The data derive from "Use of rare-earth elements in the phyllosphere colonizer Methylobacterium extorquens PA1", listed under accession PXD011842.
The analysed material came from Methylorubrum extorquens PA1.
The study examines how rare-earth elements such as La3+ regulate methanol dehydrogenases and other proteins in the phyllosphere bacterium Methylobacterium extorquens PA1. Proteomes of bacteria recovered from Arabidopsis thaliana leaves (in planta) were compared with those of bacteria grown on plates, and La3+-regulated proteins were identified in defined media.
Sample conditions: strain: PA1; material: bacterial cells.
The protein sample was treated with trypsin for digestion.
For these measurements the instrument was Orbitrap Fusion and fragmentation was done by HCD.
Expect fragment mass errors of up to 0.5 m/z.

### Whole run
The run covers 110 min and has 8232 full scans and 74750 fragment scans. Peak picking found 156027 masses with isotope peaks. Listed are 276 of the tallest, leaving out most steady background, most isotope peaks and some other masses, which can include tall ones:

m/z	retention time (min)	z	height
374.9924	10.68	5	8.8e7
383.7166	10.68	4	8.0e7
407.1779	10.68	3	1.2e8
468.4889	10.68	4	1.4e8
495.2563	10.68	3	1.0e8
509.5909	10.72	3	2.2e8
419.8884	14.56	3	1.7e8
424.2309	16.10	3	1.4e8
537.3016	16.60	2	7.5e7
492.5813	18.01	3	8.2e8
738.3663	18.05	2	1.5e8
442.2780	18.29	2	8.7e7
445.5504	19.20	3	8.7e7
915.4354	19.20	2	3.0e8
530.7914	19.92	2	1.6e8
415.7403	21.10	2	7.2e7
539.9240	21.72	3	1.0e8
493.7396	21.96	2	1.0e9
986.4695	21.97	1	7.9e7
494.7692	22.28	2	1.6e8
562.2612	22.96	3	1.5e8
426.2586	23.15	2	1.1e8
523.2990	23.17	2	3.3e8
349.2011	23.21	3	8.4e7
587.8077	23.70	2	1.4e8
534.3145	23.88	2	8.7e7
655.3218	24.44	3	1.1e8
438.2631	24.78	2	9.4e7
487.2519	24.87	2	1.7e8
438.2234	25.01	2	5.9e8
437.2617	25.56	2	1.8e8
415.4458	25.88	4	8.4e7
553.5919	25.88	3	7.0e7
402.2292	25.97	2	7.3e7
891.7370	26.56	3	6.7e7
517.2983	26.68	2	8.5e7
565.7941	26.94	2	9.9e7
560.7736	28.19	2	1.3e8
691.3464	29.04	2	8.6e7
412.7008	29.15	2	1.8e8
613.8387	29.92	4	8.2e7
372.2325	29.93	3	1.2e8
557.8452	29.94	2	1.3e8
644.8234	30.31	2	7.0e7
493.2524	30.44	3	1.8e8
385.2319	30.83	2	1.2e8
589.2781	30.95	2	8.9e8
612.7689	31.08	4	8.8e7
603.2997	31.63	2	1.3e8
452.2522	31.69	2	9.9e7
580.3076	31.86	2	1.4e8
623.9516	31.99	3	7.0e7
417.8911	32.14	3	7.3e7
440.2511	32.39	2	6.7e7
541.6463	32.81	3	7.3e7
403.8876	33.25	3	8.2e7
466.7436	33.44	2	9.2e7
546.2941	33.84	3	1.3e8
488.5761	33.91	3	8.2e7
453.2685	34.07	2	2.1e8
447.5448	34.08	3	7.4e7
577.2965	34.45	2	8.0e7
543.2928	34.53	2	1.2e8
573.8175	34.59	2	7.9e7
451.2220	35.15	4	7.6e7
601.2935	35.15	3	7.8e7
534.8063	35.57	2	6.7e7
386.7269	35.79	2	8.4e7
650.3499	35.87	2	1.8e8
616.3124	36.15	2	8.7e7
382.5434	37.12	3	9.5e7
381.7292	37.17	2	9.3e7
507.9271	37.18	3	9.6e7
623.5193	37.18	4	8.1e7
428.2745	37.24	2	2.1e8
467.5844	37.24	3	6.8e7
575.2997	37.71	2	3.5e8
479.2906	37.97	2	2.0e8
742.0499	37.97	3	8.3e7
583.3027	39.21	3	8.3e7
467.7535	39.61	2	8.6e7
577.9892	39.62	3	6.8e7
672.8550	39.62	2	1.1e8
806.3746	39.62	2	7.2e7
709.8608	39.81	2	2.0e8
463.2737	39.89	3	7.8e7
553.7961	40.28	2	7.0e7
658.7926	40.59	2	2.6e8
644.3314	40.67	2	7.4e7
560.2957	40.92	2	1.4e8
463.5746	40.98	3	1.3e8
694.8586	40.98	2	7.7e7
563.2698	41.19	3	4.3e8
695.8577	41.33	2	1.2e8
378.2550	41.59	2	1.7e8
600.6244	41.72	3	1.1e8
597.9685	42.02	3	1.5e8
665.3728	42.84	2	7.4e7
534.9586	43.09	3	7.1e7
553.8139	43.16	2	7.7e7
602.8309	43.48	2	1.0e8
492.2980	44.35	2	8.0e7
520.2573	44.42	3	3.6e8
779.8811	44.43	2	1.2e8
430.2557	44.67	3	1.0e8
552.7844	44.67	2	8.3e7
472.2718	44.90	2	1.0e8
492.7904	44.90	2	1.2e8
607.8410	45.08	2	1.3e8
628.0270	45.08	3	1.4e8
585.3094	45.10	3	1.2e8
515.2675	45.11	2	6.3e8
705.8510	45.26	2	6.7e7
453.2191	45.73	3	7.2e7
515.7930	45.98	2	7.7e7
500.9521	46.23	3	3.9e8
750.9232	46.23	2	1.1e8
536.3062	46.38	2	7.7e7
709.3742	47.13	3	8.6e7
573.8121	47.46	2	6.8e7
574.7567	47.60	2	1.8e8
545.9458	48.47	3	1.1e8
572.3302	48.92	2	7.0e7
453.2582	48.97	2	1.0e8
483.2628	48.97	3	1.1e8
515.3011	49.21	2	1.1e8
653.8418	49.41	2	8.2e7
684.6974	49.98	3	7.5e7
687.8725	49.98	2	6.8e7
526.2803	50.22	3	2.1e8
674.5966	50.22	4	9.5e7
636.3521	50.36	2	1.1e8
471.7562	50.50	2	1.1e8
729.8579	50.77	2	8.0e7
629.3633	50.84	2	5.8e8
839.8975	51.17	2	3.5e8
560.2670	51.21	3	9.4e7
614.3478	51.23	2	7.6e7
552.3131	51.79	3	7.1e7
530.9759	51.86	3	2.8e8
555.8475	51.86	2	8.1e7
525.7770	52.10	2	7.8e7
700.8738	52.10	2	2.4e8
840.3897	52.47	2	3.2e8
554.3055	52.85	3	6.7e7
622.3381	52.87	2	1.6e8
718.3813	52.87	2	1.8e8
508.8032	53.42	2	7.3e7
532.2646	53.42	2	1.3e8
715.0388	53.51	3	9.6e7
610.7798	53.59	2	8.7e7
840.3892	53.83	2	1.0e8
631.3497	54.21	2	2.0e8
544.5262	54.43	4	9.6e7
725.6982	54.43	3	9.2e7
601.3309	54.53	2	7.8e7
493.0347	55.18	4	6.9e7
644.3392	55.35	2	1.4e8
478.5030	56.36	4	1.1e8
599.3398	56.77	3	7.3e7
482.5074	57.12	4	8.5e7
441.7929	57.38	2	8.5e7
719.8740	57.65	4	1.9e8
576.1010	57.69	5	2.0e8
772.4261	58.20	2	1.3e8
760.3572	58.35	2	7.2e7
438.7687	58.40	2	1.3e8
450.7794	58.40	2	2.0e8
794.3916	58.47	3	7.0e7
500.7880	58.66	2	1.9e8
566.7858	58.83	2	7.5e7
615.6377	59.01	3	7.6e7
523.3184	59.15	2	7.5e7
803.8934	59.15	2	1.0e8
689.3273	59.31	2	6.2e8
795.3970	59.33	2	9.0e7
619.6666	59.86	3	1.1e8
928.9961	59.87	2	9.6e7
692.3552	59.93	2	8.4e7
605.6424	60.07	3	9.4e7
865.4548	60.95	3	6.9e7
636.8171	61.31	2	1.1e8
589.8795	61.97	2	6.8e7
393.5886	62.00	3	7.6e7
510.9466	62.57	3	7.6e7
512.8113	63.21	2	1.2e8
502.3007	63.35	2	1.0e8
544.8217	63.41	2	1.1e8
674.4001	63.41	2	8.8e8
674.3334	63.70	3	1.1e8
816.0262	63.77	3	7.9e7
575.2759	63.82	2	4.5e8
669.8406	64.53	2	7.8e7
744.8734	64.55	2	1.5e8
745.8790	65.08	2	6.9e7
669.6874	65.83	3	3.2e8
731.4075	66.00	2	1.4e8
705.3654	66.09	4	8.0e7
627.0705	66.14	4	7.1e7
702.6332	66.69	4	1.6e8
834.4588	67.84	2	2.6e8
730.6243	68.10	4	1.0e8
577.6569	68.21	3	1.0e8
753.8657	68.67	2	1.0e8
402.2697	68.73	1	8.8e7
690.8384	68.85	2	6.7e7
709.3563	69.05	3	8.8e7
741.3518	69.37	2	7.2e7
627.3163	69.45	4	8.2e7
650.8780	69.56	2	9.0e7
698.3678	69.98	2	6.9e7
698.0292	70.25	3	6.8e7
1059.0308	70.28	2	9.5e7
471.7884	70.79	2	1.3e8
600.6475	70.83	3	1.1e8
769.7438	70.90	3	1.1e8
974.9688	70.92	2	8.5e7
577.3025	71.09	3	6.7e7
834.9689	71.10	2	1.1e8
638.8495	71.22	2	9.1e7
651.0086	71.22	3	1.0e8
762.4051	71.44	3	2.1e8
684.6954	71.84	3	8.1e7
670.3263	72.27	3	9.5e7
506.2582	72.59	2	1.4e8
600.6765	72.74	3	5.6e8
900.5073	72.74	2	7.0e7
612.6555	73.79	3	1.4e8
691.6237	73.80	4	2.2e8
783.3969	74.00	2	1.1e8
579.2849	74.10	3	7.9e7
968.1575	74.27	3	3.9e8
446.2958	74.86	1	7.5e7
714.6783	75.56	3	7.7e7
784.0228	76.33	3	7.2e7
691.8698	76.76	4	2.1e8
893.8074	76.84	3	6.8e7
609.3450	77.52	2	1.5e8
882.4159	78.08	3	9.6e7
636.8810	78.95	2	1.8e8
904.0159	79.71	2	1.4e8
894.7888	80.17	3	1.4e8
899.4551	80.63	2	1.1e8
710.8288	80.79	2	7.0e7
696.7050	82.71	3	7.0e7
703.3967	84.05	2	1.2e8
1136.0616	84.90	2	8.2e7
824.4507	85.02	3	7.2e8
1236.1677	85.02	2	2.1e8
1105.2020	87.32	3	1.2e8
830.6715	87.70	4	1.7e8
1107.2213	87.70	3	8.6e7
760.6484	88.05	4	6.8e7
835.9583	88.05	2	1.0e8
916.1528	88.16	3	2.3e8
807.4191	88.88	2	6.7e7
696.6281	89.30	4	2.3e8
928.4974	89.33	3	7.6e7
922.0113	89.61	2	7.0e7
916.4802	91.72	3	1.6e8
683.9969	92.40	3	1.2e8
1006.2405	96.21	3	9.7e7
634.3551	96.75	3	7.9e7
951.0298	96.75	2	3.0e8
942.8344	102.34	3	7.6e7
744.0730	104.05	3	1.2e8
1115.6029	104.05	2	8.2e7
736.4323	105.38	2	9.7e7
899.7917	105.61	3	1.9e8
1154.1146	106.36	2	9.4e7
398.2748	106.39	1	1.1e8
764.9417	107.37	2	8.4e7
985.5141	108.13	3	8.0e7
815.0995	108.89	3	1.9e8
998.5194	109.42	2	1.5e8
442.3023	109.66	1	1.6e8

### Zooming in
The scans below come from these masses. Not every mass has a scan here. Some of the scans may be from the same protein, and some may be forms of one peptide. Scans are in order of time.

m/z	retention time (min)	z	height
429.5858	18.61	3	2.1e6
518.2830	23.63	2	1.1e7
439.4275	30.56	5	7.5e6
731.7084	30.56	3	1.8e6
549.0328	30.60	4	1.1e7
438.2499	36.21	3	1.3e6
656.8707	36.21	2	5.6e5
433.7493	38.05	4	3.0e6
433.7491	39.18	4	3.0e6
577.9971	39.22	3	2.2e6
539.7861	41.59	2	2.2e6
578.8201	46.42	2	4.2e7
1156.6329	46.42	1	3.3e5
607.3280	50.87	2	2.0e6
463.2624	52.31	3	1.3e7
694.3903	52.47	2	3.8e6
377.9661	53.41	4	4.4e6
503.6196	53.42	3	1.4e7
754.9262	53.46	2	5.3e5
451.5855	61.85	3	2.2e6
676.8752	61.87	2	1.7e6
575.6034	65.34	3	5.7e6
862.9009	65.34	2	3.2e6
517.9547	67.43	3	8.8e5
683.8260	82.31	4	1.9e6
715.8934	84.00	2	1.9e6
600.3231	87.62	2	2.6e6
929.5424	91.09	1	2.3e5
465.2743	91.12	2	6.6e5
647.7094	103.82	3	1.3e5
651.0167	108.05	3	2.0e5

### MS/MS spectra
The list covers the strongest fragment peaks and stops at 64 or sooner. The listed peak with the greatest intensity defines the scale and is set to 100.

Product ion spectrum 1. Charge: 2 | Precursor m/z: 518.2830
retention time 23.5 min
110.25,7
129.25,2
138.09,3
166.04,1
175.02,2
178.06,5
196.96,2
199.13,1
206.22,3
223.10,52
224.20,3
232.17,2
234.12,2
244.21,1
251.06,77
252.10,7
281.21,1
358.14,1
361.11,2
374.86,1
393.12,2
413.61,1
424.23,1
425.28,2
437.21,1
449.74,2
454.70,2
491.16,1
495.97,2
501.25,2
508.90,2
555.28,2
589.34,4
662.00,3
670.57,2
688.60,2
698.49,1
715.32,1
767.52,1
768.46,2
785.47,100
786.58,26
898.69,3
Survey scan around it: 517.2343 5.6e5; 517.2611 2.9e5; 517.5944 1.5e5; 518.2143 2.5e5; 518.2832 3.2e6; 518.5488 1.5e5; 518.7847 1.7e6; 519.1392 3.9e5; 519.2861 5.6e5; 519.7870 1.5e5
ID: HLPVVEEGR, very strong
Labelled peaks:
223.10 a2
232.17 y2
234.12 b2-NH3
251.06 b2
361.11 y3
393.12 y7++
589.34 y5
785.47 y7
786.58 y7 isotope
898.69 y8

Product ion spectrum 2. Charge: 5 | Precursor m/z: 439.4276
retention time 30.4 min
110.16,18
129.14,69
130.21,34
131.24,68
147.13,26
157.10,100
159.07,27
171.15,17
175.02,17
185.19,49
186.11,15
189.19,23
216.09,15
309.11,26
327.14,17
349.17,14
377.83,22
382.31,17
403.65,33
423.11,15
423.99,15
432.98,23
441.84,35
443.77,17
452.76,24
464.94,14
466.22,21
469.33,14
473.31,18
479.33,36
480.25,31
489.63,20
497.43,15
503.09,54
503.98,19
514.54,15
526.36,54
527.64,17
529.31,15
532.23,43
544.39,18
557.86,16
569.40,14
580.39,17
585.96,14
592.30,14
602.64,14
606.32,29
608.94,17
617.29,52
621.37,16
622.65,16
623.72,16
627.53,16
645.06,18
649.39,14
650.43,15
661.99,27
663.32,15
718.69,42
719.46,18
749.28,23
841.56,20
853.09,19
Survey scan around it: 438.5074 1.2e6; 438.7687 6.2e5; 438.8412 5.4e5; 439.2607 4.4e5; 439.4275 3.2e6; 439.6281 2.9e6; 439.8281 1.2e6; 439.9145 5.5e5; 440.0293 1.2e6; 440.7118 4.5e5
ID: ALASEGASALDRPISHHMTTK, very strong
Labelled peaks:
110.16 Imm-H
129.14 y1-H2O
147.13 y1
157.10 a2
185.19 b2
349.17 y3
377.83 y6++
403.65 y10+++
441.84 y11+++
479.33 y12+++
503.09 y13+++
526.36 y9++ or b16+++
529.31 b6
532.23 y14+++
617.29 y5
661.99 y11++
718.69 y12++
841.56 y7

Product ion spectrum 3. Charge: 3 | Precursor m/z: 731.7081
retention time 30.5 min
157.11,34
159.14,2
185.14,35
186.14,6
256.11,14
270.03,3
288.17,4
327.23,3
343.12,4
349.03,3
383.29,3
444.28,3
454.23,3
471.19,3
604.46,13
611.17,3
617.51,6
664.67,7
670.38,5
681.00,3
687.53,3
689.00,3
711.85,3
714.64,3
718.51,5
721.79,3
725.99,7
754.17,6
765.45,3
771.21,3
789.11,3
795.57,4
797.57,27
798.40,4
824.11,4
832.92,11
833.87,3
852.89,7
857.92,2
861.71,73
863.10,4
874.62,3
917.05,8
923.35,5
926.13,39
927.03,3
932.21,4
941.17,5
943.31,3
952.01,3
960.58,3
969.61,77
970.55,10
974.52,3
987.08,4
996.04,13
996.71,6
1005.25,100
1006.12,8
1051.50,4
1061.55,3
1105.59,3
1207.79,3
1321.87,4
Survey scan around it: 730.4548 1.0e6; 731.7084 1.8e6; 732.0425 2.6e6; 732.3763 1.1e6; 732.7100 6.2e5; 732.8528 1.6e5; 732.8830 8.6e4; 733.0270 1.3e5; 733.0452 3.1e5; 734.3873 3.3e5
ID: ALASEGASALDRPISHHMTTK, very strong
Labelled peaks:
157.11 a2
185.14 b2
256.11 b3
343.12 b4
454.23 b5-H2O
604.46 y10++
718.51 y12++
797.57 y14++
832.92 y15++
861.71 y16++
926.13 y17++
969.61 y18++
996.04 y19-H2O++
1005.25 y19++
1051.50 y9
1061.55 y20++
1207.79 y10

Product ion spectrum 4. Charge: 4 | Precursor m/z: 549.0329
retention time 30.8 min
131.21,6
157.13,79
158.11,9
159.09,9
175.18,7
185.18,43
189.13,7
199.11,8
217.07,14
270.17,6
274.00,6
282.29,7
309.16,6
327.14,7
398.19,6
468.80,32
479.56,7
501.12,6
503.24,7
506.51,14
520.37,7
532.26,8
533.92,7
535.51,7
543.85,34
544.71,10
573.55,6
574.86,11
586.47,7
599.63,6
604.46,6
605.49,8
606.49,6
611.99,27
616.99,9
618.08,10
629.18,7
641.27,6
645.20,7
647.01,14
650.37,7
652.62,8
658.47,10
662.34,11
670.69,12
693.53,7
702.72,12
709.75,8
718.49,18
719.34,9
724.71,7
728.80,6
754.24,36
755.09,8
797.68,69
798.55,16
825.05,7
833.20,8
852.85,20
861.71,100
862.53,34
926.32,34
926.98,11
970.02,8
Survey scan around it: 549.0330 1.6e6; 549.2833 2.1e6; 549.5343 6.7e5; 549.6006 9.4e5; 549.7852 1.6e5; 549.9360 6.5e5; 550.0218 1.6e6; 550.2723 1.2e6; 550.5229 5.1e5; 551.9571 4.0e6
The same neutral mass as scan 3, at another charge and at about the same time. Shared peaks include scan 3's b2, y10++, y12++, y14++, y15++, y16++ and y17++.
ID: ALASEGASALDRPISHHMTTK, very strong
Labelled peaks:
157.13 a2
175.18 y3++
185.18 b2
309.16 y5++
532.26 y14+++
574.86 y16+++
604.46 y10++
647.01 y18+++
670.69 y19+++
718.49 y12++
754.24 y6 or y13++
797.68 y14++
833.20 y15++
861.71 y16++
926.32 y17++

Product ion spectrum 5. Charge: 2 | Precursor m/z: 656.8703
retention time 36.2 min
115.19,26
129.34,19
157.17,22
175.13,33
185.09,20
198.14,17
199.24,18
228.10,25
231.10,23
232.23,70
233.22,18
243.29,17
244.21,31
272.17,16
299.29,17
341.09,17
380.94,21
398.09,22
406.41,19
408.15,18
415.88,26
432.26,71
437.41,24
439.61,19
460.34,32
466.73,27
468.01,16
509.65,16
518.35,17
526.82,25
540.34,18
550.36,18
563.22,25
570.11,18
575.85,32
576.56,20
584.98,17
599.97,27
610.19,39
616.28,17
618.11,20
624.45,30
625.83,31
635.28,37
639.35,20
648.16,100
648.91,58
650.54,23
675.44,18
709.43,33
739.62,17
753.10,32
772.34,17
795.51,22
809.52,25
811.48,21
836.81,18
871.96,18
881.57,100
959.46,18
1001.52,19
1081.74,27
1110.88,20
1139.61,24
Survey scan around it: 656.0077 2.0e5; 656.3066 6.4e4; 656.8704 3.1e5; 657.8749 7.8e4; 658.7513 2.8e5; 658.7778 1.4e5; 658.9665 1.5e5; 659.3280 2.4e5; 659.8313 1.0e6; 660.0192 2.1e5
ID: RIGALVVGDAEGR, very strong
Labelled peaks:
129.34 a1
157.17 y1-H2O
175.13 y1
232.23 y2
299.29 a3
398.09 b4
432.26 y4
610.19 b6
648.16 p-H2O++
709.43 b7
881.57 b9
1081.74 b11
1139.61 y12-NH3

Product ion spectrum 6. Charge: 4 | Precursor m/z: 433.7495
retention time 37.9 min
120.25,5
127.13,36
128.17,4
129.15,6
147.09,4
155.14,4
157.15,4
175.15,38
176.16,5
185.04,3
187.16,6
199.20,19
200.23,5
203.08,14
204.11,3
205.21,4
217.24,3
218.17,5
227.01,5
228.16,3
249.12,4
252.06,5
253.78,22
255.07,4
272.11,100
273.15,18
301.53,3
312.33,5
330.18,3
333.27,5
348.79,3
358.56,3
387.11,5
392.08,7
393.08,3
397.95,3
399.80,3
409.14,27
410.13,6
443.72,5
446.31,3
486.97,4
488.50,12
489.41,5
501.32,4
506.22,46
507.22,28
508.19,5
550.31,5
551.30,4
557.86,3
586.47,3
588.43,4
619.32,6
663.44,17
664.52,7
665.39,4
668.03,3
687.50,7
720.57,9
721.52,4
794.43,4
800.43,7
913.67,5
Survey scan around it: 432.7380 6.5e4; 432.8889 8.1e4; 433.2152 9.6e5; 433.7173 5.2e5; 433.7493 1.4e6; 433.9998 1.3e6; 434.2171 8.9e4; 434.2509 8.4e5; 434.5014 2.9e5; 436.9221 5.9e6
ID: ILAEKGDSVVTLPPHR, very strong
Labelled peaks:
175.15 y1
199.20 a2
227.01 b2
253.78 y4++
409.14 y3
410.13 y3 isotope
506.22 y4
619.32 y5
720.57 y6
721.52 y6 isotope

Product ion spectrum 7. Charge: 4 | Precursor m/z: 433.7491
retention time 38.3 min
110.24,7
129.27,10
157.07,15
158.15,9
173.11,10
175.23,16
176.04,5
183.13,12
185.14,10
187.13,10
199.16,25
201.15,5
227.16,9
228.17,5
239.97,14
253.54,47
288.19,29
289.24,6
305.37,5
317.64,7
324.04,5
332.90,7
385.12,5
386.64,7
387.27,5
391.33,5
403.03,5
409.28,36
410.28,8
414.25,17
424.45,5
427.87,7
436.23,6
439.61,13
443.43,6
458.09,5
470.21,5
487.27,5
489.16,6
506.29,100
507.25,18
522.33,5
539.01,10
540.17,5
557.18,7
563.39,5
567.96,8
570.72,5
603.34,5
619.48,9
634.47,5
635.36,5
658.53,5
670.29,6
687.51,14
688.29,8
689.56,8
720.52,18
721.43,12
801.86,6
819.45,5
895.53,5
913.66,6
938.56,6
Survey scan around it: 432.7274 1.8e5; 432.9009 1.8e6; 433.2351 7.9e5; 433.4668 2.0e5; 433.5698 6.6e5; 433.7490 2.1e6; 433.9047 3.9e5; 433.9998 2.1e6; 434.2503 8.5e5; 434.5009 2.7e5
The same precursor as scan 6 and at about the same time. The peaks in common include that scan's b2, y1, y3, y4, y4++, y5 and y6.
ID: ILAEKGDSVVTLPPHR, very strong
Labelled peaks:
110.24 Imm-H
175.23 y1
199.16 a2
227.16 b2
253.54 y4++
391.33 y3-H2O
409.28 y3
410.28 y3 isotope
506.29 y4
507.25 y4 isotope
619.48 y5
720.52 y6
895.53 b9-H2O
913.66 b9

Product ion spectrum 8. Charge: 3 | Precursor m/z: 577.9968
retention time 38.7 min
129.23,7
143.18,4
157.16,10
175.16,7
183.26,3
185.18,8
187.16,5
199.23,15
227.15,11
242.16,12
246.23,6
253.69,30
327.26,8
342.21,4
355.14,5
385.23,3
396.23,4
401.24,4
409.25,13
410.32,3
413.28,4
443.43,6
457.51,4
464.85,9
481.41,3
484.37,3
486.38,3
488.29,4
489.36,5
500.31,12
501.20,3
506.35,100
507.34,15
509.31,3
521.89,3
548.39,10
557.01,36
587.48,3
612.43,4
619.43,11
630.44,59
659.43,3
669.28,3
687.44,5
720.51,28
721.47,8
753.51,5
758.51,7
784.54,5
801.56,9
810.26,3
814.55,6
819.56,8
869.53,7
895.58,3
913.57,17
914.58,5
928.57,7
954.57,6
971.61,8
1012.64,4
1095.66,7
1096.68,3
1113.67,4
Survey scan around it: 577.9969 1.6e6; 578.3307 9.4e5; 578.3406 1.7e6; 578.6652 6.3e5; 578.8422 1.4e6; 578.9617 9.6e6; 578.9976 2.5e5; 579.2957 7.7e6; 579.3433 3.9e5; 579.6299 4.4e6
The same neutral mass as scan 6, in a different charge state. Shared peaks include that scan's b2, y1, y3, y4, y4++, y5 and y6.
ID: ILAEKGDSVVTLPPHR, very strong
Labelled peaks:
157.16 y1-H2O
175.16 y1
199.23 a2
227.15 b2
253.69 y4++
409.25 y3
457.51 b9++
488.29 y4-H2O
489.36 y4-NH3
506.35 y4
507.34 y4 isotope
548.39 b11-H2O++
557.01 b11++
612.43 b6
619.43 y5
720.51 y6
721.47 y6 isotope
753.51 y14++
814.55 b8
819.56 y7
895.58 b9-H2O
913.57 b9
914.58 b9 isotope
1012.64 b10
1095.66 b11-H2O
1113.67 b11

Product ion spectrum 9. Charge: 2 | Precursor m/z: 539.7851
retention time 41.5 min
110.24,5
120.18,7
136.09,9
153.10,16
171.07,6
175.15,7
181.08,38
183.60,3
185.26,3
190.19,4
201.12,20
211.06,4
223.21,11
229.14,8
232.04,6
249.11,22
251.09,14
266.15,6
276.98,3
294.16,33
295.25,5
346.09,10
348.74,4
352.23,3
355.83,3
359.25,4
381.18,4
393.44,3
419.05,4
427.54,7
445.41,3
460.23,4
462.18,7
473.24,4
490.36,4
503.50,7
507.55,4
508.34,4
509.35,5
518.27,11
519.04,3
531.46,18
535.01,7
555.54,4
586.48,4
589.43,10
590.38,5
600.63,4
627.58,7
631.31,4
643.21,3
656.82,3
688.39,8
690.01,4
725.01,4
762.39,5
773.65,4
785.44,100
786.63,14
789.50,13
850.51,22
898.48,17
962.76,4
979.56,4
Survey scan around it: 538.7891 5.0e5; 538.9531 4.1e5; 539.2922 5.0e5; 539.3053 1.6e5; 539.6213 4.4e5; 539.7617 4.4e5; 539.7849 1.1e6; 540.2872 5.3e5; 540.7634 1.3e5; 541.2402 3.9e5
Against scan 1, this peptide measures about 43.00 Da heavier. The peaks in common include scan 1's y2, y7 and y8. Shifted by that mass: that scan's b2 to 294.16.
ID: (+43.01)-HLPVVEEGR, strong
Labelled peaks:
110.24 Imm-H
153.10 a1
175.15 y1
181.08 b1
232.04 y2
266.15 a2
294.16 b2
589.43 b5 or y5
688.39 y6
785.44 y7
786.63 y7 isotope
898.48 y8

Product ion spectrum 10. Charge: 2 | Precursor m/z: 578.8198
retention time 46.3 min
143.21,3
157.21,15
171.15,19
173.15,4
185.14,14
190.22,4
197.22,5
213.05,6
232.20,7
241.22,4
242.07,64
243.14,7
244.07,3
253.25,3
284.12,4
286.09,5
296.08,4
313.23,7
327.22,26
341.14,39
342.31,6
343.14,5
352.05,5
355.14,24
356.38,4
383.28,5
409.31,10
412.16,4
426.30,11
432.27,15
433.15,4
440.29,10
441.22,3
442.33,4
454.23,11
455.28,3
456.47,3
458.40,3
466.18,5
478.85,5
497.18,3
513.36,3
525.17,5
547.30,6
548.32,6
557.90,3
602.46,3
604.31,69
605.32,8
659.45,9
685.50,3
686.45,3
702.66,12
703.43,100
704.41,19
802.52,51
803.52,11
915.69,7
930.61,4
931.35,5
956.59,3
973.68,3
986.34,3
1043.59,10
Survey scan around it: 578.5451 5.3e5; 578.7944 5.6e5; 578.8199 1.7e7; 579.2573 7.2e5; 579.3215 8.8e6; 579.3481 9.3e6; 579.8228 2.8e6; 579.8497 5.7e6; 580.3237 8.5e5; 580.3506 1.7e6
Against scan 5, the neutral mass is about 156.10 Da lighter. Recurring here: scan 5's y2 and y4. Moved by the same mass: scan 5's b4 to 242.07 (b3 here), b6 to 454.23 (b5 here).
ID: IGALVVGDAEGR, very strong
Labelled peaks:
143.21 a2
157.21 y1-H2O
171.15 b2
232.20 y2
242.07 b3
327.22 a4
355.14 b4
426.30 a5
432.27 y4
433.15 y4 isotope
454.23 b5
455.28 b5 isotope
458.40 y9++
547.30 y5
604.31 y6
605.32 y6 isotope
703.43 y7
704.41 y7 isotope
802.52 y8
803.52 y8 isotope
1043.59 y11

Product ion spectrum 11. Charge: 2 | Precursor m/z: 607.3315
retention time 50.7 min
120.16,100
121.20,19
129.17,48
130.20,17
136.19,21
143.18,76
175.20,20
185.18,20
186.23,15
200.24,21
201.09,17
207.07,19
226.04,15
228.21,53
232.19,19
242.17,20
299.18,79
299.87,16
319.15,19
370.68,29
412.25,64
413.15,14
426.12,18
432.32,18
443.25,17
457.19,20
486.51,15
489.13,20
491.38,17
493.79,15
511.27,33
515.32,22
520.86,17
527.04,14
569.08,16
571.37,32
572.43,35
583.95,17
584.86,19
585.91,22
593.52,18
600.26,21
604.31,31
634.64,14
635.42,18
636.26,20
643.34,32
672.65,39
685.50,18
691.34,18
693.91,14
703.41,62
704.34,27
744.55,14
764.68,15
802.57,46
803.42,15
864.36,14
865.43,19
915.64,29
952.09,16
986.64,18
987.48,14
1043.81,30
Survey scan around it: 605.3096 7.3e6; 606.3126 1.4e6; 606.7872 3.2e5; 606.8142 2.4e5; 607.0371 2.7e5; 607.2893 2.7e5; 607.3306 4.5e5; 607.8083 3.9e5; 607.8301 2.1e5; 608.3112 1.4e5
Compared with scan 10, the neutral mass is about 57.02 Da heavier. The peaks in common include scan 10's y2, y4, y6, y7, y8 and y11. Shifted by that mass: scan 10's b2 to 228.21, b3 to 299.18, b4 to 412.25, b5 to 511.27.
ID: (+57.02)-IGALVVGDAEGR, strong
Labelled peaks:
143.18 a1
175.20 y1
200.24 a2
228.21 b2
232.19 y2
299.18 b3
412.25 b4
413.15 b4 isotope
432.32 y4
493.79 y10++
511.27 b5
604.31 y6
703.41 y7
704.34 y7 isotope
802.57 y8
803.42 y8 isotope
915.64 y9
986.64 y10
987.48 y10 isotope
1043.81 y11

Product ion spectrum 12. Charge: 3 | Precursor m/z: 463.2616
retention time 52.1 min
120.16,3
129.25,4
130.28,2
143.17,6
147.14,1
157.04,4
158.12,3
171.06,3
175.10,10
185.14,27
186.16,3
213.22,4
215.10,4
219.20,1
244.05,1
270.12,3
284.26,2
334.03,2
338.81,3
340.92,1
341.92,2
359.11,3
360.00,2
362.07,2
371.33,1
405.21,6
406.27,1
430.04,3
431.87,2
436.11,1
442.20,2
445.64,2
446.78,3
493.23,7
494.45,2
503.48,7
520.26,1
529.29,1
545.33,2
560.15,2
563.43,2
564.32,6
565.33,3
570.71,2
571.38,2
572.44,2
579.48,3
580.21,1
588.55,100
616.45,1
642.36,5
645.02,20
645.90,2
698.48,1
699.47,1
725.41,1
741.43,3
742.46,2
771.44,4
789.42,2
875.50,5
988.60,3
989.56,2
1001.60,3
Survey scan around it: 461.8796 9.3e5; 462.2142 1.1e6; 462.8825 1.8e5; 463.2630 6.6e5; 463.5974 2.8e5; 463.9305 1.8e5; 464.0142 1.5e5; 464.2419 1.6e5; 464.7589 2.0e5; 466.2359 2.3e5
ID: VIGILSERDVMR, very strong
Labelled peaks:
157.04 y1-H2O
175.10 y1
185.14 a2
213.22 b2
270.12 b3
338.81 y5++
405.21 y3
406.27 y3 isotope
446.78 y7++
503.48 y8++
588.55 y10++
645.02 y11++

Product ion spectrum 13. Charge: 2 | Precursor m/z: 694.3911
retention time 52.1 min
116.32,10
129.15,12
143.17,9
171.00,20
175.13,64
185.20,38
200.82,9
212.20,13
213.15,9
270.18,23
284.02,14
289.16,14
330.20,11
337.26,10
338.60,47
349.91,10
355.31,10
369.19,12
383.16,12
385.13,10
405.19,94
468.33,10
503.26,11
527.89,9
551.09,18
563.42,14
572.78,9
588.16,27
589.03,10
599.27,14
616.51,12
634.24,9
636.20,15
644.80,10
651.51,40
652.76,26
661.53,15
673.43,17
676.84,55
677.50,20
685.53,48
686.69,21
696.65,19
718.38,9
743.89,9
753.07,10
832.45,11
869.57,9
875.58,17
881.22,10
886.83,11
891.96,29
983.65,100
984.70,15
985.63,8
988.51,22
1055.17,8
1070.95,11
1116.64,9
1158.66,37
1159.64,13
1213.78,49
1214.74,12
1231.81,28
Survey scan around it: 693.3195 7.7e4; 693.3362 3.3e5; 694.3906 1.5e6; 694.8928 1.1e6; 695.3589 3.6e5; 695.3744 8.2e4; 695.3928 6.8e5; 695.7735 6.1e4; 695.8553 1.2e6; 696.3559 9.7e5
Same neutral mass as scan 12, at another charge and at about the same time. Recurring here: that scan's b3, y1 and y3.
ID: VIGILSERDVMR, very strong
Labelled peaks:
175.13 y1
185.20 a2
270.18 b3
289.16 y2-NH3
355.31 a4
383.16 b4
405.19 y3
468.33 a5
503.26 y4-NH3 or y8++
685.53 p-H2O++
983.65 b9
984.70 b9 isotope
988.51 y8-NH3
1213.78 b11
1214.74 b11 isotope

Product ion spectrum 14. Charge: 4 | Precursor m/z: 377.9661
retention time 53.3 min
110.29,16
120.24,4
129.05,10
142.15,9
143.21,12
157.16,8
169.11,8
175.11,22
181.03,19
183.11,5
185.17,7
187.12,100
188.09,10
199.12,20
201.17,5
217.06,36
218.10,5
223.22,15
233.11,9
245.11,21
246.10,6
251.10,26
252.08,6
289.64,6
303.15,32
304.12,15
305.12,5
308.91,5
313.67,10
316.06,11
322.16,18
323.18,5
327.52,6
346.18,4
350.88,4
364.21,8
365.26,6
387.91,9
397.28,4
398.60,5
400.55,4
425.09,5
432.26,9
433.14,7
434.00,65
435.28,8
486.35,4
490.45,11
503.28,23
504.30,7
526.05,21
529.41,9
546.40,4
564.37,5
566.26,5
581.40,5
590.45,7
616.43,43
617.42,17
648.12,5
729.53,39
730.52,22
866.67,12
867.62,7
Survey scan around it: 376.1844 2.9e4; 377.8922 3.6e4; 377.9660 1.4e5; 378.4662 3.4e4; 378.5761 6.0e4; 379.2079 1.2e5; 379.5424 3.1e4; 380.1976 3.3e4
ID: TIDEAIHLLAEKR, very strong
Labelled peaks:
157.16 y1-H2O
175.11 y1
187.12 a2
217.06 y3++
303.15 y2
308.91 y5++
322.16 b6++
432.26 y3
434.00 y7++
486.35 y4-NH3
490.45 y8++
503.28 y4
504.30 y4 isotope
526.05 y9++
581.40 y10-H2O++
590.45 y10++
616.43 y5
617.42 y5 isotope
648.12 y11++
729.53 y6
730.52 y6 isotope
866.67 y7
867.62 y7 isotope

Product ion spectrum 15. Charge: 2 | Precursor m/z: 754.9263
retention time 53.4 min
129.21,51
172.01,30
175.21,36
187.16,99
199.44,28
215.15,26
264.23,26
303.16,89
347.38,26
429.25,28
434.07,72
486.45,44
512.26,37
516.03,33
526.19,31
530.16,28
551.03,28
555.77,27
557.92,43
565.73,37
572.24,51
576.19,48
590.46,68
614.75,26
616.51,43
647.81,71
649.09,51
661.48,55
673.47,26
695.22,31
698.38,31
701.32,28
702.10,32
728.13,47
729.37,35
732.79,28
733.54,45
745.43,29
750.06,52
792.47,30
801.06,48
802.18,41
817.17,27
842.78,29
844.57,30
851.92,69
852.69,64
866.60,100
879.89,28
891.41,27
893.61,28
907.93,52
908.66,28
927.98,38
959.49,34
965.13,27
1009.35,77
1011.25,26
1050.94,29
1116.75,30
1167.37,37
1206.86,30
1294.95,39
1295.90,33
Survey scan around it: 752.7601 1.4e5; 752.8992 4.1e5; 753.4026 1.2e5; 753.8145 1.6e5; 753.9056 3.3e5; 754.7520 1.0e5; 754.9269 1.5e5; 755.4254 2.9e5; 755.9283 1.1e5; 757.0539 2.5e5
The same neutral mass as scan 14, at another charge and at about the same time. Recurring here: scan 14's y1, y2, y5, y7, y7++, y9++ and y10++.
ID: TIDEAIHLLAEKR, very strong
Labelled peaks:
175.21 y1
187.16 a2
215.15 b2
303.16 y2
434.07 y7++
512.26 b5-H2O
526.19 y9++
530.16 b5
590.46 y10++
616.51 y5
866.60 y7
893.61 b8
1050.94 y9
1206.86 b11
1294.95 y11
1295.90 y11 isotope

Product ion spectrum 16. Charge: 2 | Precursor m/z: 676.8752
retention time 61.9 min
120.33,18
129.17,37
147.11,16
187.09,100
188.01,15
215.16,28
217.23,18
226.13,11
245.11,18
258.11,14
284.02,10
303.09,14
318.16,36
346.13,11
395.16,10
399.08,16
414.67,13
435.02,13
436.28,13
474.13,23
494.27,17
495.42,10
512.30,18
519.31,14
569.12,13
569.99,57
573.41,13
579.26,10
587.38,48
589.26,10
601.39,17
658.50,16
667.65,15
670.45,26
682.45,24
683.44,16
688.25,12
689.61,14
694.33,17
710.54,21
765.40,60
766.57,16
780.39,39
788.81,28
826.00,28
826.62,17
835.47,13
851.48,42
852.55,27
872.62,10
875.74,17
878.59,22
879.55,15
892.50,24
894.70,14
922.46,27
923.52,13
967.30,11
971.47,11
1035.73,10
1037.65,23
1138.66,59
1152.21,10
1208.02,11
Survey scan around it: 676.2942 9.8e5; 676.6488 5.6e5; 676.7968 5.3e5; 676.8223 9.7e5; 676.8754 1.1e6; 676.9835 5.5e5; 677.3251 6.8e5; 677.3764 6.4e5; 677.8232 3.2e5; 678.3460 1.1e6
Against scan 14, this peptide measures about 156.10 Da lighter. Shifted by that mass, divided by the ion's charge: that scan's y2 to 147.11 (y1 here), y6 to 573.41 (y5 here), y7 to 710.54 (y6 here), y11++ to 569.99 (y10++ here).
ID: TIDEAIHLLAEK, very strong
Labelled peaks:
129.17 y1-H2O
147.11 y1
187.09 a2
215.16 b2
258.11 y2-H2O
512.30 b5-H2O or y9++
569.99 y10++
573.41 y5
710.54 y6
780.39 b7
894.70 y8
1138.66 y10

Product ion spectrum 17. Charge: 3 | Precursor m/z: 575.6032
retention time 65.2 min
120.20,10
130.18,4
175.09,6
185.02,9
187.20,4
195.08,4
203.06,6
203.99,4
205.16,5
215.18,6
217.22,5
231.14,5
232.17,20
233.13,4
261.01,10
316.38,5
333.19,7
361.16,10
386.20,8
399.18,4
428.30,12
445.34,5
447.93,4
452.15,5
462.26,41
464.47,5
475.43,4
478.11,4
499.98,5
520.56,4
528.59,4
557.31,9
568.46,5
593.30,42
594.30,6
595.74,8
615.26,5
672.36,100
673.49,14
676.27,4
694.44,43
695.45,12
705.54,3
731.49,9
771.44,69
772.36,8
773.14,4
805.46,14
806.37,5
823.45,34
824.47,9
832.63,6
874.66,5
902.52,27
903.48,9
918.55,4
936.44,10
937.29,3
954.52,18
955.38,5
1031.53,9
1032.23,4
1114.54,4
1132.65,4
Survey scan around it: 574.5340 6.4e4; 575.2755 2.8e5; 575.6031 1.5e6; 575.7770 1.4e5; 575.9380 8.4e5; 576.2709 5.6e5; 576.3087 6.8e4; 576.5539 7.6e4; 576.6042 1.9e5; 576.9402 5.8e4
ID: RASIEDVMETMTEGR, very strong
Labelled peaks:
175.09 y1
232.17 y2
361.16 y3
386.20 b7++
428.30 b4
462.26 y4
557.31 b5
593.30 y5
594.30 y5 isotope
672.36 b6
673.49 b6 isotope
676.27 y6-H2O
694.44 y6
695.45 y6 isotope
771.44 b7
772.36 b7 isotope
823.45 y7
824.47 y7 isotope
902.52 b8
903.48 b8 isotope
936.44 y8-H2O
937.29 y8-H2O isotope
954.52 y8
955.38 y8 isotope
1031.53 b9
1114.54 b10-H2O
1132.65 b10

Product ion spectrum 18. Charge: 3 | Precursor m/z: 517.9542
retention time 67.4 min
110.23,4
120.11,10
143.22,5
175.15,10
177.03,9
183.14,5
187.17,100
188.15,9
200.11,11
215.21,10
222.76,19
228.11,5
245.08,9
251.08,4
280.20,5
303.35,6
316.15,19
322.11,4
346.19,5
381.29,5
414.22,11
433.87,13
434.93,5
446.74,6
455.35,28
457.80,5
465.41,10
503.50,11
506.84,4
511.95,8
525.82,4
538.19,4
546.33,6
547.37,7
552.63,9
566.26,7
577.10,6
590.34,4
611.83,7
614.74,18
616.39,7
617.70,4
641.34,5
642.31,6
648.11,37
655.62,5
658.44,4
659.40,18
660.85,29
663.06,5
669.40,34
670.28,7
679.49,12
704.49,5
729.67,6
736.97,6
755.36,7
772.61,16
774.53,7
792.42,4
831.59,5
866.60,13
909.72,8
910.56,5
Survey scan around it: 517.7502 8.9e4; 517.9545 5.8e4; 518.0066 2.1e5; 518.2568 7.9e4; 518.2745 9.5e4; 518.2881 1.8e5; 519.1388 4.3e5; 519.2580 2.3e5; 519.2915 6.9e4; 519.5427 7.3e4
Compared with scan 15, the neutral mass is about 43.00 Da heavier. The peaks in common include scan 15's b2 and y1. Shifted by that mass, divided by the ion's charge: that scan's y2 to 346.19, y5 to 659.40, y7 to 909.72, y7++ to 455.35, y9++ to 547.37.
ID: TIDEAIHLLAEK(+43.01)R, moderate
Labelled peaks:
110.23 Imm-H
175.15 y1
187.17 a2
215.21 b2
346.19 y2
455.35 y7++
546.33 y4
547.37 y9++
611.83 y10++
659.40 y5
669.40 y11++
772.61 y6
909.72 y7
910.56 y7 isotope

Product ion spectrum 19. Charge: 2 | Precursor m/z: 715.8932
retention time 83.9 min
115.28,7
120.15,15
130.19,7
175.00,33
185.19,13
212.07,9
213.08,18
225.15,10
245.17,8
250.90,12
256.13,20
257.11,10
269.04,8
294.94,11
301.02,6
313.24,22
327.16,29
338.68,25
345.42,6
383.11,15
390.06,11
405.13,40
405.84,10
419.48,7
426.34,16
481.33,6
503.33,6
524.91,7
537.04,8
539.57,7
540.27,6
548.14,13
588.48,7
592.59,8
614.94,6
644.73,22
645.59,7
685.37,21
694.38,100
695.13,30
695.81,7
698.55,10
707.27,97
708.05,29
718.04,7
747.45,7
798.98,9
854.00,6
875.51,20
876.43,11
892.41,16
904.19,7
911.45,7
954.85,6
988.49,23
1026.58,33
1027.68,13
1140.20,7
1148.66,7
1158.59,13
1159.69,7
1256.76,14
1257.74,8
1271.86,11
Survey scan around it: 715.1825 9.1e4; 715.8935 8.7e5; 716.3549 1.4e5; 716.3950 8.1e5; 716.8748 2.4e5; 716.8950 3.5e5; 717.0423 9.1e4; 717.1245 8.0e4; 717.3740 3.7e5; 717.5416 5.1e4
Against scan 13, the neutral mass is about 43.00 Da heavier. Recurring here: scan 13's y1 and y3. Shifted by that mass: scan 13's b3 to 313.24, b4 to 426.34, b9 to 1026.58, b11 to 1256.76.
ID: (+43.01)-VIGILSERDVMR, strong
Labelled peaks:
115.28 a1
175.00 y1
256.13 b2
313.24 b3
405.13 y3
426.34 b4
539.57 b5
588.48 y10++
644.73 y11++
707.27 p-H2O++
892.41 y7
911.45 b8
988.49 y8-NH3
1026.58 b9
1027.68 b9 isotope
1158.59 y10-NH3
1159.69 y10-NH3 isotope
1256.76 b11
1257.74 b11 isotope

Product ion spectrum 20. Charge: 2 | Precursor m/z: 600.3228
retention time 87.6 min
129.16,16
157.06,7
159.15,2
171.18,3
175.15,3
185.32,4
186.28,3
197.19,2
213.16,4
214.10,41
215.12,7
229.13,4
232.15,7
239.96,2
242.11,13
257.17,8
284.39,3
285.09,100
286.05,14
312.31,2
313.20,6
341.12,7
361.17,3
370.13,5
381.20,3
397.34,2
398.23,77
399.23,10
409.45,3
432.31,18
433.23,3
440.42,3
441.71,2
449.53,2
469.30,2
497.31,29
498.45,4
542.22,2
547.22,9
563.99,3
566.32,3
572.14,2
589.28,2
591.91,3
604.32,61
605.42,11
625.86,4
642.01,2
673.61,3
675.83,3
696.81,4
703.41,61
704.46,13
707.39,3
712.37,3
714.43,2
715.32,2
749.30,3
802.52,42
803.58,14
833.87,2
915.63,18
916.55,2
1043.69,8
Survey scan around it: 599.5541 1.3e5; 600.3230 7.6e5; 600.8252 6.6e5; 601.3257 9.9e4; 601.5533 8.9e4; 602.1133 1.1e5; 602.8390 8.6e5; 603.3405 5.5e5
Compared with scan 11, this peptide measures about 14.02 Da lighter. Shared peaks include that scan's y1, y2, y4, y6, y7, y8, y9 and y11. Shifted by that mass: that scan's b2 to 214.10, b3 to 285.09, b4 to 398.23, b5 to 497.31.
ID: (+43.01)-IGALVVGDAEGR, strong
Labelled peaks:
129.16 a1
157.06 b1
175.15 y1
214.10 b2
232.15 y2
257.17 a3
285.09 b3
361.17 y3
398.23 b4
399.23 b4 isotope
432.31 y4
433.23 y4 isotope
469.30 a5
497.31 b5
498.45 b5 isotope
547.22 y5
604.32 y6
605.42 y6 isotope
703.41 y7
704.46 y7 isotope
802.52 y8
803.58 y8 isotope
915.63 y9
916.55 y9 isotope
1043.69 y11

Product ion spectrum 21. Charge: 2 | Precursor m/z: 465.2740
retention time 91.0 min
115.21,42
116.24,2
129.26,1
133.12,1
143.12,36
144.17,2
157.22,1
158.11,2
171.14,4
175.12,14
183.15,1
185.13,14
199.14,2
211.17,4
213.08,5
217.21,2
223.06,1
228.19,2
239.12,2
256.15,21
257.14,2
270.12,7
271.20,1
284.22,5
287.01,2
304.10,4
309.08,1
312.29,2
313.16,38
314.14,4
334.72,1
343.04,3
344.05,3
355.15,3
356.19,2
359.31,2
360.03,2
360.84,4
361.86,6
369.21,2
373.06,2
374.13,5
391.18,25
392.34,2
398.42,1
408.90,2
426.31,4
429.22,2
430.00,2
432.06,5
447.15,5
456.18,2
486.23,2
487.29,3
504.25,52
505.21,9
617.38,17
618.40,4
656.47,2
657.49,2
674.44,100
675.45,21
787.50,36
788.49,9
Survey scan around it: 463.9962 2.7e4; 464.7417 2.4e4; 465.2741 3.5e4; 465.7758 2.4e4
Relative to scan 19, the neutral mass is about 501.24 Da lighter. Recurring here: scan 19's b2, b3, b4 and y1. Shifted by that mass: that scan's y7 to 391.18 (y3 here).
ID: (+43.01)-VIGILSER, strong
Labelled peaks:
115.21 a1
143.12 b1
175.12 y1
256.15 b2
304.10 y2
313.16 b3
374.13 y3-NH3
391.18 y3
392.34 y3 isotope
426.31 b4
487.29 y4-NH3
504.25 y4
505.21 y4 isotope
617.38 y5
618.40 y5 isotope
656.47 y6-H2O
674.44 y6
675.45 y6 isotope
787.50 y7
788.49 y7 isotope

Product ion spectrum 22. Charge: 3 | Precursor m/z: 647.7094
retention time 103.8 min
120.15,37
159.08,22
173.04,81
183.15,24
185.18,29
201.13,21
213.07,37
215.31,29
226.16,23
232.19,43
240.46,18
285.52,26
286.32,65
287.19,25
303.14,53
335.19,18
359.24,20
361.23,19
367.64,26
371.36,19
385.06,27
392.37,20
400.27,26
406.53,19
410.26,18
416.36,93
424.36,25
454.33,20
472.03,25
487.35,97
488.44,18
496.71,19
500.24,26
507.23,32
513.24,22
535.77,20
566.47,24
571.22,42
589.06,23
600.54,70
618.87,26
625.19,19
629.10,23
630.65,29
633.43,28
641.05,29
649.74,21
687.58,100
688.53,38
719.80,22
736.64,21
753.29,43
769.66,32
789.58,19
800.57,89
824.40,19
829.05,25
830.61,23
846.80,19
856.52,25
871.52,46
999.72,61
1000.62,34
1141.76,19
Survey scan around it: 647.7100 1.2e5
ID: TALVTGAASGIGAALSLALAGR, very strong
Labelled peaks:
173.04 b2
232.19 y2
286.32 b3
303.14 y3
416.36 y4
472.03 b11++ or y10++
487.35 y5
488.44 y5 isotope
500.24 y11++ or b12++
535.77 b13++
571.22 b14++
600.54 y6
629.10 y14++
687.58 y7
688.53 y7 isotope
800.57 y8
846.80 b20-H2O++
871.52 y9
999.72 y11 or b12
1141.76 b14

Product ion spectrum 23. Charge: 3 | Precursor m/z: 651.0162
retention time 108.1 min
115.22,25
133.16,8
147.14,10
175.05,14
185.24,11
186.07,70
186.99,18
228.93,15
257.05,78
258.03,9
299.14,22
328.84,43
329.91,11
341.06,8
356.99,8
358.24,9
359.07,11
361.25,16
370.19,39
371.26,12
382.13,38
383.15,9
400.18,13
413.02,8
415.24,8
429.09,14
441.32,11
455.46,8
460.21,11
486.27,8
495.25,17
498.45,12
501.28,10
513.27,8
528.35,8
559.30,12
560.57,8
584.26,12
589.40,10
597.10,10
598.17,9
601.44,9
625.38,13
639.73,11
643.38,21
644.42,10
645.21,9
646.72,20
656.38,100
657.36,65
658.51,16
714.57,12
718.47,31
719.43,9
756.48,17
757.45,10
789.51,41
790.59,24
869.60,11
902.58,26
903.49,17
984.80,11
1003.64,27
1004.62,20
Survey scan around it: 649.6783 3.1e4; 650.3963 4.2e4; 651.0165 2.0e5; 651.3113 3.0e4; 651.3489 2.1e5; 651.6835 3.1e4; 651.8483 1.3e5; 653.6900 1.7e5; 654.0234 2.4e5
ID: no confident match

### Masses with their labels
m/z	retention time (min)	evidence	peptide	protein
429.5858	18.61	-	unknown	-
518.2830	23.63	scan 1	HLPVVEEGR	CBS domain-containing protein (A0AAX3WL81)
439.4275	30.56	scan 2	ALASEGASALDRPISHHMTTK	CBS domain-containing protein (A0AAX3WL81)
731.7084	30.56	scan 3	ALASEGASALDRPISHHMTTK	CBS domain-containing protein (A0AAX3WL81)
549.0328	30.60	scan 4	ALASEGASALDRPISHHMTTK	CBS domain-containing protein (A0AAX3WL81)
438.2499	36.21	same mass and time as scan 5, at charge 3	RIGALVVGDAEGR	CBS domain-containing protein (A0AAX3WL81)
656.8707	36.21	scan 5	RIGALVVGDAEGR	CBS domain-containing protein (A0AAX3WL81)
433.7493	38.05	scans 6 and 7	ILAEKGDSVVTLPPHR	CBS domain-containing protein (A0AAX3WL81)
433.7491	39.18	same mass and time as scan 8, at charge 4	ILAEKGDSVVTLPPHR	CBS domain-containing protein (A0AAX3WL81)
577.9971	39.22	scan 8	ILAEKGDSVVTLPPHR	CBS domain-containing protein (A0AAX3WL81)
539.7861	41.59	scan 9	(+43.01)-HLPVVEEGR	CBS domain-containing protein (A0AAX3WL81)
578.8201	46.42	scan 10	IGALVVGDAEGR	CBS domain-containing protein (A0AAX3WL81)
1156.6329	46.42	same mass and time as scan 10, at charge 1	IGALVVGDAEGR	CBS domain-containing protein (A0AAX3WL81)
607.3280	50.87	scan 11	(+57.02)-IGALVVGDAEGR	CBS domain-containing protein (A0AAX3WL81)
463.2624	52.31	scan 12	VIGILSERDVMR	CBS domain-containing protein (A0AAX3WL81)
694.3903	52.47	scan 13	VIGILSERDVMR	CBS domain-containing protein (A0AAX3WL81)
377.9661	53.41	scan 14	TIDEAIHLLAEKR	CBS domain-containing protein (A0AAX3WL81)
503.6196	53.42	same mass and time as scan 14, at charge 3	TIDEAIHLLAEKR	CBS domain-containing protein (A0AAX3WL81)
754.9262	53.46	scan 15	TIDEAIHLLAEKR	CBS domain-containing protein (A0AAX3WL81)
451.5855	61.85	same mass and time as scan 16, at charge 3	TIDEAIHLLAEK	CBS domain-containing protein (A0AAX3WL81)
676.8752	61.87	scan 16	TIDEAIHLLAEK	CBS domain-containing protein (A0AAX3WL81)
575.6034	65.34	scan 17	RASIEDVMETMTEGR	CBS domain-containing protein (A0AAX3WL81)
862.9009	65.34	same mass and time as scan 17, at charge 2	RASIEDVMETMTEGR	CBS domain-containing protein (A0AAX3WL81)
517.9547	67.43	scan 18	TIDEAIHLLAEK(+43.01)R (uncertain)	CBS domain-containing protein (A0AAX3WL81), if the peptide is right
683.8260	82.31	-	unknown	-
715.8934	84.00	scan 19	(+43.01)-VIGILSERDVMR	CBS domain-containing protein (A0AAX3WL81)
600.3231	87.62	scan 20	(+43.01)-IGALVVGDAEGR	CBS domain-containing protein (A0AAX3WL81)
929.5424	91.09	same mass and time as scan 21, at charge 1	(+43.01)-VIGILSER	CBS domain-containing protein (A0AAX3WL81)
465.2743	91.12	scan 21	(+43.01)-VIGILSER	CBS domain-containing protein (A0AAX3WL81)
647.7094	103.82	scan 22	TALVTGAASGIGAALSLALAGR	SDR family NAD(P)-dependent oxidoreductase (A0AAX3WF19)
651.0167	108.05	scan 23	unknown	-

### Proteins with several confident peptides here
- Scans 1, 2, 3, 4, 5, 6, 7, 8, 9, 10, 11, 12, 13, 14, 15, 16, 17, 19, 20 and 21: 10 peptides of CBS domain-containing protein (KEC54_12770, A0AAX3WL81, Methylorubrum extorquens). These scans cover residues 6-79, 86-100 and 103-111 of its 143 residues. Scan 18 may belong here too.